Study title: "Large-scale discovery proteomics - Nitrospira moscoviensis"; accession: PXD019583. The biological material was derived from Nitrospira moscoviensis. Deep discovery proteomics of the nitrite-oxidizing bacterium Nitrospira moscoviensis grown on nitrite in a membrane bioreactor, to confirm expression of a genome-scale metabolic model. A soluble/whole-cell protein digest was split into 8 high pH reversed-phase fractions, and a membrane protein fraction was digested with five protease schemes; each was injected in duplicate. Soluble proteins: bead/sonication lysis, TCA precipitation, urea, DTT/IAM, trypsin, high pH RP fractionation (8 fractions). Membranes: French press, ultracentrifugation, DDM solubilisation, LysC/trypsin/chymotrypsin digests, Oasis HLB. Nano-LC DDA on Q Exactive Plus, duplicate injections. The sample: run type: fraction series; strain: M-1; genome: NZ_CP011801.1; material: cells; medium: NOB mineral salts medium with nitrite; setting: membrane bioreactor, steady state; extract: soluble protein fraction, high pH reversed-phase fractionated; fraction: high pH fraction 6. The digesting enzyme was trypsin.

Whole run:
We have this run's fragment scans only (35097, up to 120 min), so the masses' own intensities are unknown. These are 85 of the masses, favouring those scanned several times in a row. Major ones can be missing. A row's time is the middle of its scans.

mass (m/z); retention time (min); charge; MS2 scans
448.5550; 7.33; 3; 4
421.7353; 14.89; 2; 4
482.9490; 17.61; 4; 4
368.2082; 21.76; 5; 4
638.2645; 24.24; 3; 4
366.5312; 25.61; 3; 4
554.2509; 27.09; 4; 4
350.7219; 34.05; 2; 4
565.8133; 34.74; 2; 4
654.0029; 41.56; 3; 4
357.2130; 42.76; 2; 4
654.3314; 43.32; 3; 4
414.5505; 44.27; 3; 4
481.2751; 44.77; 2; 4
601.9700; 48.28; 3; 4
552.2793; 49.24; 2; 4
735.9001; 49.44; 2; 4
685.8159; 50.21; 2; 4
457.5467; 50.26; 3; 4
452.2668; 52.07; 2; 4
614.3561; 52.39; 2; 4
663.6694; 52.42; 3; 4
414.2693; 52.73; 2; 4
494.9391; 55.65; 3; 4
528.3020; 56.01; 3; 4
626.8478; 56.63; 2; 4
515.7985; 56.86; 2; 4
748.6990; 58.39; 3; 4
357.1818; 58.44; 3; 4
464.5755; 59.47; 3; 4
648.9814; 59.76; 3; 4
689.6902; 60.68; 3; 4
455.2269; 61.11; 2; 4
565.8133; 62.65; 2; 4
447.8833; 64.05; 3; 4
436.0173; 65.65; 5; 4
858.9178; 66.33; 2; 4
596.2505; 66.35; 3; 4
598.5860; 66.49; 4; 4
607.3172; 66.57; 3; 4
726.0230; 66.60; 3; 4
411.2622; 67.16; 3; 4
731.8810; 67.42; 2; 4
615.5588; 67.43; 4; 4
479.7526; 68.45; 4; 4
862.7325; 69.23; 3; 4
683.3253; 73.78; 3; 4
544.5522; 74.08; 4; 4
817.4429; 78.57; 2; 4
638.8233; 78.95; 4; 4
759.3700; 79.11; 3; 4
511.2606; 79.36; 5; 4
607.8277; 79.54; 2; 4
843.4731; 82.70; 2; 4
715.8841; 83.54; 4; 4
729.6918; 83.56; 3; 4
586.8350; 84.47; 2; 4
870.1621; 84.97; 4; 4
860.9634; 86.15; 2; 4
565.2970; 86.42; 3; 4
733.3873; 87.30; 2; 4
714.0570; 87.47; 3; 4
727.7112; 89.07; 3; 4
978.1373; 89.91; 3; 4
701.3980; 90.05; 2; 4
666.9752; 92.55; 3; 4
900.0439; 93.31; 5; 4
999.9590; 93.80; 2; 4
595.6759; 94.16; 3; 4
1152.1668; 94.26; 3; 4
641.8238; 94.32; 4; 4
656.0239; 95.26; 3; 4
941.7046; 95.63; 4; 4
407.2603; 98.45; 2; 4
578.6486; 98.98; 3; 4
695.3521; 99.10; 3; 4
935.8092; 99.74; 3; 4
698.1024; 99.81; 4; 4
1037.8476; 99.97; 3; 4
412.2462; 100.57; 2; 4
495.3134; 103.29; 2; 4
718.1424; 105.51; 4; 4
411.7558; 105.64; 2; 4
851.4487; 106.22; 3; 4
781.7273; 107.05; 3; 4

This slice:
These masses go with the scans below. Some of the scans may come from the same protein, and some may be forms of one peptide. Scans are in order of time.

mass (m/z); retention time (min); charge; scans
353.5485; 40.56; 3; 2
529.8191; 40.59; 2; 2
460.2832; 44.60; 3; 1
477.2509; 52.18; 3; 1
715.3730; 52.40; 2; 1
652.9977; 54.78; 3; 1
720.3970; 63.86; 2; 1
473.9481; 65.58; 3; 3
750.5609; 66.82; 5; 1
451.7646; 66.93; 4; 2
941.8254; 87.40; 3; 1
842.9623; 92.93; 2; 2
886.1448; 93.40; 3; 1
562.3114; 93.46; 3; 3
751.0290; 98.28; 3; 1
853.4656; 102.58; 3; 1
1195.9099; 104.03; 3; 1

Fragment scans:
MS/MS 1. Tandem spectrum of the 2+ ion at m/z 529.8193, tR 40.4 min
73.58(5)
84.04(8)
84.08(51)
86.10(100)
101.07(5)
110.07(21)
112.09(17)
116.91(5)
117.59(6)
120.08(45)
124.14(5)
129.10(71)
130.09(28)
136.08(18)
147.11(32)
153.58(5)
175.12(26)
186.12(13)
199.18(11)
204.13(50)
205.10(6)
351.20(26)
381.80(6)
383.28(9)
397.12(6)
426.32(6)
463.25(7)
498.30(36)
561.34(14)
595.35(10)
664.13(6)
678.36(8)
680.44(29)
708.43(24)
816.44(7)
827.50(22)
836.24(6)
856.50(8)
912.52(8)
Suggested sequence: IIRDPLFGK
Chance of being right: 99%
Alternative assignments: n/a
Annotated peaks:
imm. L/I	86.10
y1-H2O	129.10
imm. K-NH3	84.08
y2	204.13
imm. F	120.08
b4	498.30
y1	147.11
a6	680.44
y1-NH3	130.09
y3	351.20
b6	708.43
imm. R-NH3	112.09
y5	561.34
y2-H2O	186.12
a2	199.18
b5	595.35
b3	383.28
b8	912.52
internal FG	205.10

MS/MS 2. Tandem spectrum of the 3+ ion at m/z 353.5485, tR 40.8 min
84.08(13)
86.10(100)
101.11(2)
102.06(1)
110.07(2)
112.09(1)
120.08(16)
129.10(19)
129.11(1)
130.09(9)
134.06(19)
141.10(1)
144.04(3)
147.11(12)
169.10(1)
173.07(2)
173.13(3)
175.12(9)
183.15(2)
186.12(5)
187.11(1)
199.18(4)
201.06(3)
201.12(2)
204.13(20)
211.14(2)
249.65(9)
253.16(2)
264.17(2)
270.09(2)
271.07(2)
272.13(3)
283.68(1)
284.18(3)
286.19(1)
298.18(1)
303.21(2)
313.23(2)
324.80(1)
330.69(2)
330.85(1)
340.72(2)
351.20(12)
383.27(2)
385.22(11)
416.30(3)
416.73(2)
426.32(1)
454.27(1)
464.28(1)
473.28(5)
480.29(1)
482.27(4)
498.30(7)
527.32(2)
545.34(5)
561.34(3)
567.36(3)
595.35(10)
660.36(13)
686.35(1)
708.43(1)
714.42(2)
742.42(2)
The same neutral mass as scan 1, in a different charge state and at about the same time. Shared peaks include that scan's b3, b4, b5, b6, y1, y2, y3 and y5.
Suggested sequence: IIRDPLFGK
Chance of being right: 99%
Alternative assignments: n/a
Annotated peaks:
imm. L/I	86.10
y2	204.13
y1-H2O	129.10
imm. F	120.08
imm. K-NH3	84.08
y1	147.11
y3	351.20
internal IRD	385.22
b5	595.35
y1-NH3	130.09
b4 2+	249.65
b4	498.30
y8 2+	473.28
y2-H2O	186.12
internal IRDP	482.27
a2	199.18
a5	567.36
internal RD	272.13
y5	561.34
y7 2+	416.73
internal PL-CO	183.15
b3	383.27
internal PL	211.14
imm. K	101.11
y2-NH3	187.11
y4	464.28
b4-H2O	480.29
b5 2+	298.18
imm. R-NH3	112.09
b6	708.43
imm. R	129.11

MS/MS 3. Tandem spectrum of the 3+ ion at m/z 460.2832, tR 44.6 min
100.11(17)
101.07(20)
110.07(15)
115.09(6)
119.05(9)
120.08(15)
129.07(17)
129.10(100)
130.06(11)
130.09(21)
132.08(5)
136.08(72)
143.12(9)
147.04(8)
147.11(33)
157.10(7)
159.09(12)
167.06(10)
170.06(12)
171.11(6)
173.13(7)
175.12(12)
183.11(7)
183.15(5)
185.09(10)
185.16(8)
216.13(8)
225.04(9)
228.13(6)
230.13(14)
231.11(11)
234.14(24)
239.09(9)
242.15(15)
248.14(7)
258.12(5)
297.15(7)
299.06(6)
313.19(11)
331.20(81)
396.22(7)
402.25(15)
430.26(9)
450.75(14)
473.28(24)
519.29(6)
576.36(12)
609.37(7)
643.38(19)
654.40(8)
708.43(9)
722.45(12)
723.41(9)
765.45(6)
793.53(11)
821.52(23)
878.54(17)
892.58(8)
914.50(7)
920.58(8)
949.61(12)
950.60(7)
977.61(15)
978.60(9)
Suggested sequence: AGVIRPEIIVPSK
Chance of being right: 99%
Alternative assignments: n/a
Annotated peaks:
y1-H2O	129.10
y3	331.20
y1	147.11
y2	234.14
y1-NH3	130.09
a2	101.07
b2	129.07
y10 2+	576.36
y3-H2O	313.19
y4	430.26
b7	723.41
y2-H2O	216.13
y12 2+	654.40
y3-H2O 2+	157.10
b3	228.13

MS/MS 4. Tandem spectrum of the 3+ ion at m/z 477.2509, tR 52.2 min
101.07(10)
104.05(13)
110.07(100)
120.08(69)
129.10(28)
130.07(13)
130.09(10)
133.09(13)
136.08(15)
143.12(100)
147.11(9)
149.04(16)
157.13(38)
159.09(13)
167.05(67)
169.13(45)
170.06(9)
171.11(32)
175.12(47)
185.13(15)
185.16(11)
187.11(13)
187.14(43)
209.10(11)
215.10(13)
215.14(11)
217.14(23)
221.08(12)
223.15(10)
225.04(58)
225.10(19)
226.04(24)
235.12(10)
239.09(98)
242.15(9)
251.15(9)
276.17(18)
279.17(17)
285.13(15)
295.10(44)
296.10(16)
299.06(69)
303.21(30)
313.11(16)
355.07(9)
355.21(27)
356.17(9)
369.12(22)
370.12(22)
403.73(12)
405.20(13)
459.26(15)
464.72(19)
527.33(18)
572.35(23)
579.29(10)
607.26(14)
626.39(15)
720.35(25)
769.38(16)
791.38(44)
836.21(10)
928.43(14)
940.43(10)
Suggested sequence: AVALFHALSDETR
Chance of being right: 99%
Alternative assignments: n/a
Annotated peaks:
a2	143.12
imm. H	110.07
imm. F	120.08
y1	175.12
y7	791.38
b2	171.11
y6	720.35
y8 2+	464.72
y2	276.17
y5	607.26
y8	928.43
y3	405.20
b3	242.15
internal FHA	356.17

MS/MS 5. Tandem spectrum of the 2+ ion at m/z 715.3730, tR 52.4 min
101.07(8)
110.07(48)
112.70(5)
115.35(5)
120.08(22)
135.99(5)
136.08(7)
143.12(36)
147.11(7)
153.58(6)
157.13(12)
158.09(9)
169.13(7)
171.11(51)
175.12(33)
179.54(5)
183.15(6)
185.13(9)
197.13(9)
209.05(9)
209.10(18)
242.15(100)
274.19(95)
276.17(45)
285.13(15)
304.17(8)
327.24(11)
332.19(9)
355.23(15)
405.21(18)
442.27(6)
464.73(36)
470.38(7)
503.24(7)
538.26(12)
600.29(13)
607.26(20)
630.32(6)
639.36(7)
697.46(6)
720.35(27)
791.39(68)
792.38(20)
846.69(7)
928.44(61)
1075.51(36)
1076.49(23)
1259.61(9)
Same neutral mass as scan 4, in a different charge state and at about the same time. Recurring here: scan 4's y1, y2, y3, y5, y6, y7, y8 and y8 2+.
Suggested sequence: AVALFHALSDETR
Chance of being right: 99%
Alternative assignments: n/a
Annotated peaks:
b3	242.15
y7	791.39
y8	928.44
b2	171.11
imm. H	110.07
y2	276.17
y9	1075.51
a2	143.12
y8 2+	464.73
y1	175.12
y6	720.35
imm. F	120.08
y5	607.26
internal HA	209.10
y3	405.21
internal FH	285.13
b4	355.23
y9 2+	538.26
internal AL-CO	157.13
a4	327.24
internal ALF	332.19
y1-NH3	158.09
internal AL	185.13
b6	639.36
y11 2+	630.32

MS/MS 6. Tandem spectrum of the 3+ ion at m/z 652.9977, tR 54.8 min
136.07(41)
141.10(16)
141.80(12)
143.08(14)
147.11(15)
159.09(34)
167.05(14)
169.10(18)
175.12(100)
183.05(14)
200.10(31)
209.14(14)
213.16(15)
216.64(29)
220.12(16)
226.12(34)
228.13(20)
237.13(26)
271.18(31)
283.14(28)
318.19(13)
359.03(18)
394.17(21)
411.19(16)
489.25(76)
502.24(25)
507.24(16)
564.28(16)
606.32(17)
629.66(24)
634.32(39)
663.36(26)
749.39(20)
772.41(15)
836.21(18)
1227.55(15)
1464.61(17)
Suggested sequence: no reliable match

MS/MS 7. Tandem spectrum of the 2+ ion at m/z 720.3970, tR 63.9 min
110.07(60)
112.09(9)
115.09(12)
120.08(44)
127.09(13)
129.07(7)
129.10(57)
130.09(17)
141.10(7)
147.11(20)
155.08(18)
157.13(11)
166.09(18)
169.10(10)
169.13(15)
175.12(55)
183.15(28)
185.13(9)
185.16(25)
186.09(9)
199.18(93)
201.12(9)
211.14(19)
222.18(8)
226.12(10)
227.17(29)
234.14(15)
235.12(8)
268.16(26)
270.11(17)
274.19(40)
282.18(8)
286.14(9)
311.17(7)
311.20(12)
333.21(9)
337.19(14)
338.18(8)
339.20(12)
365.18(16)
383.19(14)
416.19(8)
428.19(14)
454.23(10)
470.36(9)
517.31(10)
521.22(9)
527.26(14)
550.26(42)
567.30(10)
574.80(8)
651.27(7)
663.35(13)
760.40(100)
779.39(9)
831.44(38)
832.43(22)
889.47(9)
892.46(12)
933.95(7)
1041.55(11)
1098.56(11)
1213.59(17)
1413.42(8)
Suggested sequence: ILDGPLAPIGC[+57.0215]VSK
Chance of being right: 99%
Alternative assignments: n/a
Annotated peaks:
y7	760.40
a2	199.18
y1-H2O	129.10
y5	550.26
y8	831.44
b2	227.17
internal GPL	268.16
y1	147.11
internal DGP	270.11
y1-NH3	130.09
y2	234.14
internal PIGC[+57.0215]	428.19
internal PIGC[+57.0215]V	527.26
internal LDGP	383.19
y6	663.35
internal GPLA	339.20
internal LDG	286.14
y3	333.21

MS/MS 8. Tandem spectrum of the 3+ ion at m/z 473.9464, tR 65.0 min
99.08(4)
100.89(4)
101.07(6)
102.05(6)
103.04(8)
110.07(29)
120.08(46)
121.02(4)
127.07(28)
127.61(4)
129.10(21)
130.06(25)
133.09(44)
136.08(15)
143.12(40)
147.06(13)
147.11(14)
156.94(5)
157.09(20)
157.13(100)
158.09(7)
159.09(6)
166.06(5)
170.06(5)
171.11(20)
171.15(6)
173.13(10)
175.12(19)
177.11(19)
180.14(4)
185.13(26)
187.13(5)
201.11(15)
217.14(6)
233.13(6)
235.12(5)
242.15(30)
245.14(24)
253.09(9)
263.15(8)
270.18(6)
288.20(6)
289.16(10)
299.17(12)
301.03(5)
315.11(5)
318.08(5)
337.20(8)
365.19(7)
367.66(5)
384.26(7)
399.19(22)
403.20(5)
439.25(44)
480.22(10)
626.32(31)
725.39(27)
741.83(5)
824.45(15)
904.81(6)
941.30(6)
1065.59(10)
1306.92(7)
Suggested sequence: ALGIAGLVVGGIHDK
Chance of being right: 99%
Alternative assignments: n/a
Annotated peaks:
a2	157.13
y6	626.32
b3	242.15
imm. H	110.07
y7	725.39
b2	185.13
y3	399.19
y1-H2O	129.10
y8	824.45
y1	147.11
internal GIAG	299.17
y11	1065.59
internal GGIH	365.19
internal GLV	270.18

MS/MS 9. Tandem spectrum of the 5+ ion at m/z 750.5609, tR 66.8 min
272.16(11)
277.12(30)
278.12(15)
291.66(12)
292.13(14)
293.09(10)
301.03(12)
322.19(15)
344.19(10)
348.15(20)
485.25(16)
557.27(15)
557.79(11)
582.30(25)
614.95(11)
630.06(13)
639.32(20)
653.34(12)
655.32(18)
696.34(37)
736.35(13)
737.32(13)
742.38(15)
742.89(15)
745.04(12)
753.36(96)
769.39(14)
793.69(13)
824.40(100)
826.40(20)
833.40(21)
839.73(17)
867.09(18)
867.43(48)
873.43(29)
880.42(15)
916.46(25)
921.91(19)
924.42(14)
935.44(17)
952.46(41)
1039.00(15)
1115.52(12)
Suggested sequence: QVFEAAKPPKEWYVIHGADHNDTYQAGGGPYFR
Chance of being right: 90%
Alternative assignments: n/a
Annotated peaks:
y8	824.40
y7	753.36
y9	952.46
y6	696.34
internal FE	277.12
y4	582.30
y5	639.32
internal FEA	348.15
y9-NH3	935.44
y3	485.25
b5-H2O	557.27
y2	322.19
internal YQ	292.13
y7-NH3	736.35
y10	1115.52
y4 2+	291.66

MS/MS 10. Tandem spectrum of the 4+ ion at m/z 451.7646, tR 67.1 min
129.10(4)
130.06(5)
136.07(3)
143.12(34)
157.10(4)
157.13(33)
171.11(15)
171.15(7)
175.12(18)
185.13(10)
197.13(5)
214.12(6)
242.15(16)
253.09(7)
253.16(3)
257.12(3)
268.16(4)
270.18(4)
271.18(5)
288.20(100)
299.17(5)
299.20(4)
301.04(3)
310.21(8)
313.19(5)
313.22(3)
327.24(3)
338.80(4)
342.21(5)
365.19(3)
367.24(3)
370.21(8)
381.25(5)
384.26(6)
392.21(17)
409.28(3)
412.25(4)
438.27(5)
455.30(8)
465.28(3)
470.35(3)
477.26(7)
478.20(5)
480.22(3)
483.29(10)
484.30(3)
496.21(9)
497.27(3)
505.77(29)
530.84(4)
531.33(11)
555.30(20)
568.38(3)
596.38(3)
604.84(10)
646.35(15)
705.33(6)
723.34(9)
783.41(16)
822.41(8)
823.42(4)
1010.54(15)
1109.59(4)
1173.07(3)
Relative to scan 8, this peptide measures about 384.21 Da heavier. The peaks in common include scan 8's b2 and b3. Moved by the same mass: scan 8's y1 to 531.33 (y4 here), y3 to 783.41 (y6 here), y6 to 1010.54 (y9 here), y7 to 1109.59 (y10 here).
Suggested sequence: ALGIAGLVVGGIHDKDLR
Chance of being right: 98%
Alternative assignments: n/a
Annotated peaks:
y2	288.20
internal LG-CO	143.12
a2	157.13
y9 2+	505.77
y10 2+	555.30
y1	175.12
y6 2+	392.21
b3	242.15
y6	783.41
y5	646.35
y9	1010.54
internal LG	171.11
y4	531.33
b6	483.29
y11 2+	604.84
b2	185.13
internal HDKD	496.21
y8 2+	477.26
internal HD	253.09
internal VGG	214.12
y2-NH3	271.18
internal GIAG	299.17
internal VVGG	313.19
internal GLV	270.18
y10	1109.59
internal VG-CO	129.10
internal VG	157.10
a7	568.38
b6-H2O	465.28
b7	596.38
internal GGIH	365.19

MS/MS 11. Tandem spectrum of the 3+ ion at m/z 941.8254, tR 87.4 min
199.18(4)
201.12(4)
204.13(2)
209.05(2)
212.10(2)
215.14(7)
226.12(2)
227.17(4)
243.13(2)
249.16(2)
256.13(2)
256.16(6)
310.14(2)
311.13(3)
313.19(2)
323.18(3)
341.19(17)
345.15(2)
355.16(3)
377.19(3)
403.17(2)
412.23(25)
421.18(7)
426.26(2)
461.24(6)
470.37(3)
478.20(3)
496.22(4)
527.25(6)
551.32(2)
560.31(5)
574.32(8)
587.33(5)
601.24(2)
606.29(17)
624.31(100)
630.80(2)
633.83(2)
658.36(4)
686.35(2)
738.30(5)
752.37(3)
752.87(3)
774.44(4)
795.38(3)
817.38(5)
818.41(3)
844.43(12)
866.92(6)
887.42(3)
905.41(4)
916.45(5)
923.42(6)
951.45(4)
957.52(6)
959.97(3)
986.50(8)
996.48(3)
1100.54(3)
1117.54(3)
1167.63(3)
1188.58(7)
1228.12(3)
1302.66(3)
Suggested sequence: AIALGSQLADRAPEAGIAC[+57.0215]LGEAPALMR at M+1
Chance of being right: 90%
Alternative assignments: n/a
Annotated peaks:
y8	844.43
y11	1188.58
b3	256.16
y9	957.52
y5	587.33
y6	658.36
y10	1117.54
b12	1167.63
b5	426.26

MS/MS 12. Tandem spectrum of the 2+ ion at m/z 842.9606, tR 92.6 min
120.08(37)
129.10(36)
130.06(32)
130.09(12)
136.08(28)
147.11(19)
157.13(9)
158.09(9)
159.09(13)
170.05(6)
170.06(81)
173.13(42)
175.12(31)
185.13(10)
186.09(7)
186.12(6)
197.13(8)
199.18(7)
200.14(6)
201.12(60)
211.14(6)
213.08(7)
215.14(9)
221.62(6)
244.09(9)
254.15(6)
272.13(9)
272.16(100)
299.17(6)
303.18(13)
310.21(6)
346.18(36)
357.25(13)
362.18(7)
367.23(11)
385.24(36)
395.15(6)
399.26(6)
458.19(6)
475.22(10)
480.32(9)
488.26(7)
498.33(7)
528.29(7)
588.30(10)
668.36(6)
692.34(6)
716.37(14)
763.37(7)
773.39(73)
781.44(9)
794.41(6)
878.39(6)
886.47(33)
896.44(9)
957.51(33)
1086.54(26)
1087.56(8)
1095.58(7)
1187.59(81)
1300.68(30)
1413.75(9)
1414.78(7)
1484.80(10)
Suggested sequence: TVALITEAIGQIEGNR
Chance of being right: 99%
Alternative assignments: n/a
Annotated peaks:
b3	272.16
y11	1187.59
y7	773.39
b2	201.12
a2	173.13
b4	385.24
y3	346.18
y9	957.51
y8	886.47
y1	175.12
y12	1300.68
y10	1086.54
y6	716.37
a4	357.25
b4-H2O	367.23
y5	588.30
y4	475.22
internal AL	185.13
y14	1484.80
internal AL-CO	157.13
b5-H2O	480.32
b8-H2O	781.44
internal IT	215.14
y1-NH3	158.09
y2-NH3	272.13
y13	1413.75
internal IT-H2O	197.13
internal GQ	186.09
b5	498.33
internal IGQ	299.17
internal ALIT	399.26
b3-H2O	254.15
y4-NH3	458.19

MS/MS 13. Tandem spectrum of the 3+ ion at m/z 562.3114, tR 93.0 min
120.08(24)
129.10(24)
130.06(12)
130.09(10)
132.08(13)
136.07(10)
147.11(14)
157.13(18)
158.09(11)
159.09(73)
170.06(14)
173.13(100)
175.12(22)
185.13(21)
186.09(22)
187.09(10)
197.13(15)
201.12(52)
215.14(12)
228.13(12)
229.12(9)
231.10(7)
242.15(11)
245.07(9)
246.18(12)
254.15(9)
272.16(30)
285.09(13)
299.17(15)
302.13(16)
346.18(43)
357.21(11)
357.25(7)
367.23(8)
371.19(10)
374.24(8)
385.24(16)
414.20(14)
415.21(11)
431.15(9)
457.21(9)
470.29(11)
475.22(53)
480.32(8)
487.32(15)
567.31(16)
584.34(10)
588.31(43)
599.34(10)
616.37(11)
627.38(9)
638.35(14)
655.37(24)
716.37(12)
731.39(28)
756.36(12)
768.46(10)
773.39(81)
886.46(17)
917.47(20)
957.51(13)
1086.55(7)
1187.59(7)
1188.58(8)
Same neutral mass as scan 12, at another charge and at about the same time. Shared peaks include scan 12's y4, y5, y6, y7, y8, y9, y10 and y11.
Suggested sequence: TVALITEAIGQIEGNR
Chance of being right: 99%
Alternative assignments: n/a
Annotated peaks:
a2	173.13
y7	773.39
y4	475.22
b2	201.12
y5	588.31
y3	346.18
b3	272.16
y1	175.12
internal GQ	186.09
internal AL	185.13
internal AL-CO	157.13
y8	886.46
b4	385.24
internal TEA	302.13
internal IGQ	299.17
internal IT-H2O	197.13
internal IEGN	414.20
y9	957.51
y7-NH3	756.36
y6	716.37
internal IT	215.14
y1-NH3	158.09
internal QI	242.15
internal ITEA	415.21
internal QIE	371.19
b3-H2O	254.15
y4-H2O	457.21
y11 13C	1188.58
b4-H2O	367.23
b5-H2O	480.32
y10	1086.55
internal TE	231.10
y11	1187.59
a4	357.25
Probably mixed in: KIDINALWDELQVK/3 at m/z 562.31, with y1 147.11, y2 246.18, b3 357.21, y3 374.24, b4 470.29, y4 487.32, b5 584.34, y5 616.37, b6 655.37, y6 731.39, b7 768.46, y7 917.47

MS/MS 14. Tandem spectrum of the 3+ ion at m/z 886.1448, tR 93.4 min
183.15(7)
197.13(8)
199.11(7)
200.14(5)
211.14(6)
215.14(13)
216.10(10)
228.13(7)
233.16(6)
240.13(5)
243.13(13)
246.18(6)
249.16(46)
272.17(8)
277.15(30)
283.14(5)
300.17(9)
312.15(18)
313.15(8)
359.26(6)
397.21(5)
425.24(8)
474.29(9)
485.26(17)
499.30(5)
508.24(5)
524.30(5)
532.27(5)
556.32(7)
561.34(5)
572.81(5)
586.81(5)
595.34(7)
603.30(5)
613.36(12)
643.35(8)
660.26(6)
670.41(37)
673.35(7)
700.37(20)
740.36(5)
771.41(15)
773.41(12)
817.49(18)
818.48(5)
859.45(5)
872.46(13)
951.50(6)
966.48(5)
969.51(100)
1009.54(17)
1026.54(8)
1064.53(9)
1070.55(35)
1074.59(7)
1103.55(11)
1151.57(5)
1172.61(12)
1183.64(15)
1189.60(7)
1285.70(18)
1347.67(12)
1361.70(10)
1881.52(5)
Suggested sequence: ELLKEPIADYLWLTPTAGSGPVQR at M+2
Chance of being right: 99%
Alternative assignments: n/a
Annotated peaks:
y10	969.51
internal YL-CO	249.16
y11	1070.55
internal YL	277.15
y7	700.37
b11	1285.70
b9	1009.54
y10 2+	485.26
y12	1183.64
y8	771.41
b2	243.13
a2	215.14
y9	872.46
b10	1172.61
b5	613.36
internal AGS	216.10
internal LW	300.17
y6	643.35
internal LW-CO	272.17
internal PV	197.13
internal VQ	228.13
internal PI-CO	183.15
internal PIADYL	673.35
internal TP	199.11
b5-H2O	595.34
y5	556.32
y10-H2O	951.50
internal PI	211.14
internal PIAD	397.21
internal VQ-CO	200.14
b10 2+	586.81
y4	499.30

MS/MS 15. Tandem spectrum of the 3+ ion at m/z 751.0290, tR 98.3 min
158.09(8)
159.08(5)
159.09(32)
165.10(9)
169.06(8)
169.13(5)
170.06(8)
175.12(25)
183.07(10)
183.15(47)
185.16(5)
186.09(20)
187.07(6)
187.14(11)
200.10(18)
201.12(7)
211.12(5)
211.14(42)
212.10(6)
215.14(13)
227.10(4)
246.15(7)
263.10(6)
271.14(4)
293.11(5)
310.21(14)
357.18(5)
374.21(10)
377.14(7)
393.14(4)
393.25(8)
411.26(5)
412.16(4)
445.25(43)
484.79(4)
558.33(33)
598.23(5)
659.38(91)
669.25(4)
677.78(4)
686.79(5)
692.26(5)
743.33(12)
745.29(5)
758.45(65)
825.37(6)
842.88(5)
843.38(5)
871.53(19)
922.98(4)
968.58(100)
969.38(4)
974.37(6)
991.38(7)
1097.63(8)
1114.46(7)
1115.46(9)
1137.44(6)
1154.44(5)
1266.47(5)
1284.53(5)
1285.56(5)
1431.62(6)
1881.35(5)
Suggested sequence: ANWGGEFDNYEPLVTLAQAR
Chance of being right: 99%
Alternative assignments: n/a
Annotated peaks:
y9	968.58
y6	659.38
y7	758.45
internal PL-CO	183.15
y4	445.25
internal PL	211.14
y5	558.33
imm. W	159.09
y1	175.12
b2	186.09
y8	871.53
internal AQ	200.10
internal PLV	310.21
internal TL	215.14
internal TL-CO	187.14
y3	374.21
b2-NH3	169.06
y10	1097.63
a2	158.09
internal FDN	377.14
internal VT	201.12
b9	991.38
y2	246.15
internal GE	187.07
internal FD	263.10
b9-NH3	974.37
b11-NH3	1266.47
internal PLVT	411.26
b6-NH3	598.23
b10	1154.44
internal YE	293.11
y3-NH3	357.18
b7-NH3	745.29
y9 2+	484.79
internal DNY	393.14
b4-NH3	412.16
internal AQA	271.14
internal EP	227.10

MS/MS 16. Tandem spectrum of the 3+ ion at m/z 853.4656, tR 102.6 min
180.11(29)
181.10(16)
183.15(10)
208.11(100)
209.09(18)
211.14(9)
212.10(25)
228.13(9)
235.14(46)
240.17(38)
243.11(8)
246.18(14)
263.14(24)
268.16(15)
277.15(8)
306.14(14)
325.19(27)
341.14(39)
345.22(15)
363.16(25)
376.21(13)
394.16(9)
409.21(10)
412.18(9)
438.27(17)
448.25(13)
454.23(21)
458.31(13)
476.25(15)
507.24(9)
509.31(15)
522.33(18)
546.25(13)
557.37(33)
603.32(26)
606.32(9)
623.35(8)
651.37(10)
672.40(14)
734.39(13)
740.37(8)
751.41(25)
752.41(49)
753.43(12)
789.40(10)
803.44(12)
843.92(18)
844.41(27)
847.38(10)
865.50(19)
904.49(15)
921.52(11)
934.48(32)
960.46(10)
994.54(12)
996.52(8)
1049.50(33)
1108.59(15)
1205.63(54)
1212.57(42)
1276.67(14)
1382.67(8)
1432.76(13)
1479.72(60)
Suggested sequence: VYPLNLANQLGVAPNEITEYLVK
Chance of being right: 99%
Alternative assignments: n/a
Annotated peaks:
y10	1205.63
y6	752.41
a2	235.14
internal PNE	341.14
internal PLN	325.19
y10 2+	603.32
b2	263.14
internal PNEI	454.23
y7	865.50
y4	522.33
internal PLNL	438.27
internal VAP	268.16
internal PLNLA	509.31
y9	1108.59
y11	1276.67
y2	246.18
y13	1432.76
b7-H2O	753.43
y8	994.54
y5	651.37
internal TEY	394.16
internal ITEY	507.24
internal APNE	412.18
internal GVA	228.13
b9-NH3	996.52
internal PLNLAN	623.35
Probably mixed in: QPPGLYDMMDVLGLR/2 at m/z 852.93, with y3 345.22, y4 458.31, y5 557.37, y6 672.40, y7 803.44, y8 934.48, y9 1049.50, y10 1212.57, y12 1382.67, y13 1479.72

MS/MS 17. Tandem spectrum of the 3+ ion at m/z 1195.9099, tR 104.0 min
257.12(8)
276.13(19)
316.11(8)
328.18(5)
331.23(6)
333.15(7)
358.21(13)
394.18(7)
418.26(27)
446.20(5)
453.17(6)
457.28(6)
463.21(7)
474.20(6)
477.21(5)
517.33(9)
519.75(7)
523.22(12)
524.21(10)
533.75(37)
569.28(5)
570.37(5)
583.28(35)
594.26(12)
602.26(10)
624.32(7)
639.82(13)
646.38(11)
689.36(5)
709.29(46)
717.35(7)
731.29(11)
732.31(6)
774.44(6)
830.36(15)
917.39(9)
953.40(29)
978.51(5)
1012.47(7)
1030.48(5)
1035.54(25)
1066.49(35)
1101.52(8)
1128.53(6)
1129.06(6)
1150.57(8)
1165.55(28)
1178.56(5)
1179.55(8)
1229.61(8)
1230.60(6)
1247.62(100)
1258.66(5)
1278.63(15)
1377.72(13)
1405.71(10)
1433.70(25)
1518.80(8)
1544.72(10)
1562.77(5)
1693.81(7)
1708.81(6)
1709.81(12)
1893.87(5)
Suggested sequence: GQAHEADPFIVLVDEAGQFQWPDGGFQEVSLAK
Chance of being right: 99%
Alternative assignments: n/a
Annotated peaks:
y12	1247.62
b7	709.29
b10 2+	533.75
b10	1066.49
b11 2+	583.28
b9	953.40
b11	1165.55
y4	418.26
y10	1035.54
y13	1433.70
internal QF	276.13
b12	1278.63
internal PFI	358.21
b13	1377.72
b12 2+	639.82
b5	523.22
b6	594.26
y15 13C	1709.81
y6	646.38
y14-NH3	1544.72
internal PDGGFQ	602.26
y5	517.33
y12-H2O	1229.61
internal EAD	316.11
y11	1150.57
b3	257.12
y13 2+	717.35
y12 2+	624.32
internal GQF	333.15
b4	394.18
internal PDGGF	474.20
y7	774.44
y15	1708.81
y3	331.23
internal PFIV	457.28
y12-NH3	1230.60
internal HEAD	453.17
b9 2+	477.21
y9	978.51
internal LVD	328.18
b13 2+	689.36

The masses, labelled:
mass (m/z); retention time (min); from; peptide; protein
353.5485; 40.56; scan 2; IIRDPLFGK; KOW domain-containing protein (A0A0K2GFR2)
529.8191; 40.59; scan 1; IIRDPLFGK; KOW domain-containing protein (A0A0K2GFR2)
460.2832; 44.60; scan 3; AGVIRPEIIVPSK; KOW domain-containing protein (A0A0K2GFR2)
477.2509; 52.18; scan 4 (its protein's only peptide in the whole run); AVALFHALSDETR; arsR (rests on one peptide)
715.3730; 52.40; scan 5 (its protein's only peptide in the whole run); AVALFHALSDETR; arsR (rests on one peptide)
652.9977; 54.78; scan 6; unknown; -
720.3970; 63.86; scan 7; ILDGPLAPIGC[+57.0215]VSK; Putative HTH-type transcriptional regulator rrf2-like (A0A0K2GFG9)
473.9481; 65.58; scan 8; ALGIAGLVVGGIHDK; KOW domain-containing protein (A0A0K2GFR2)
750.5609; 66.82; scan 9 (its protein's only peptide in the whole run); QVFEAAKPPKEWYVIHGADHNDTYQAGGGPYFR; Serine aminopeptidase S33 domain-containing protein (A0A0K2GJ96) (rests on one peptide)
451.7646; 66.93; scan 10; ALGIAGLVVGGIHDKDLR; KOW domain-containing protein (A0A0K2GFR2)
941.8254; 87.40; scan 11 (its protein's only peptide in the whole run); AIALGSQLADRAPEAGIAC[+57.0215]LGEAPALMR at M+1; VWFA domain-containing protein (A0A0K2GIM2) (rests on one peptide)
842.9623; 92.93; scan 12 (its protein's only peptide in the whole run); TVALITEAIGQIEGNR; Uncharacterized protein (A0A0K2G8L4) (rests on one peptide)
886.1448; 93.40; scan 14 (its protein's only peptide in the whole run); ELLKEPIADYLWLTPTAGSGPVQR at M+2; Haem-binding uptake Tiki superfamily ChaN domain-containing protein (A0A0K2G6V1) (rests on one peptide)
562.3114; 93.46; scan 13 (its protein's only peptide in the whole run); TVALITEAIGQIEGNR; Uncharacterized protein (A0A0K2G8L4) (rests on one peptide)
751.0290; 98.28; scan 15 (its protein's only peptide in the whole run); ANWGGEFDNYEPLVTLAQAR; Haem-binding uptake Tiki superfamily ChaN domain-containing protein (A0A0K2G6V1) (rests on one peptide)
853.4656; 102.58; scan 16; VYPLNLANQLGVAPNEITEYLVK; KOW domain-containing protein (A0A0K2GFR2)
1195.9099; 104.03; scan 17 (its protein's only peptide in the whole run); GQAHEADPFIVLVDEAGQFQWPDGGFQEVSLAK; Uncharacterized protein (A0A0K2GBL6) (rests on one peptide)

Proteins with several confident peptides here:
- Scans 1, 2, 3, 8, 10 and 16: 5 peptides of KOW domain-containing protein (NITMOv2_3301, A0A0K2GFR2). These scans cover residues 52-74, 210-227, 285-297 and 321-329 of its 375 residues.
- Scans 14 and 15: 2 peptides of Haem-binding uptake Tiki superfamily ChaN domain-containing protein (NITMOv2_0262, A0A0K2G6V1). These scans cover residues 135-154 and 304-327 of its 329 residues.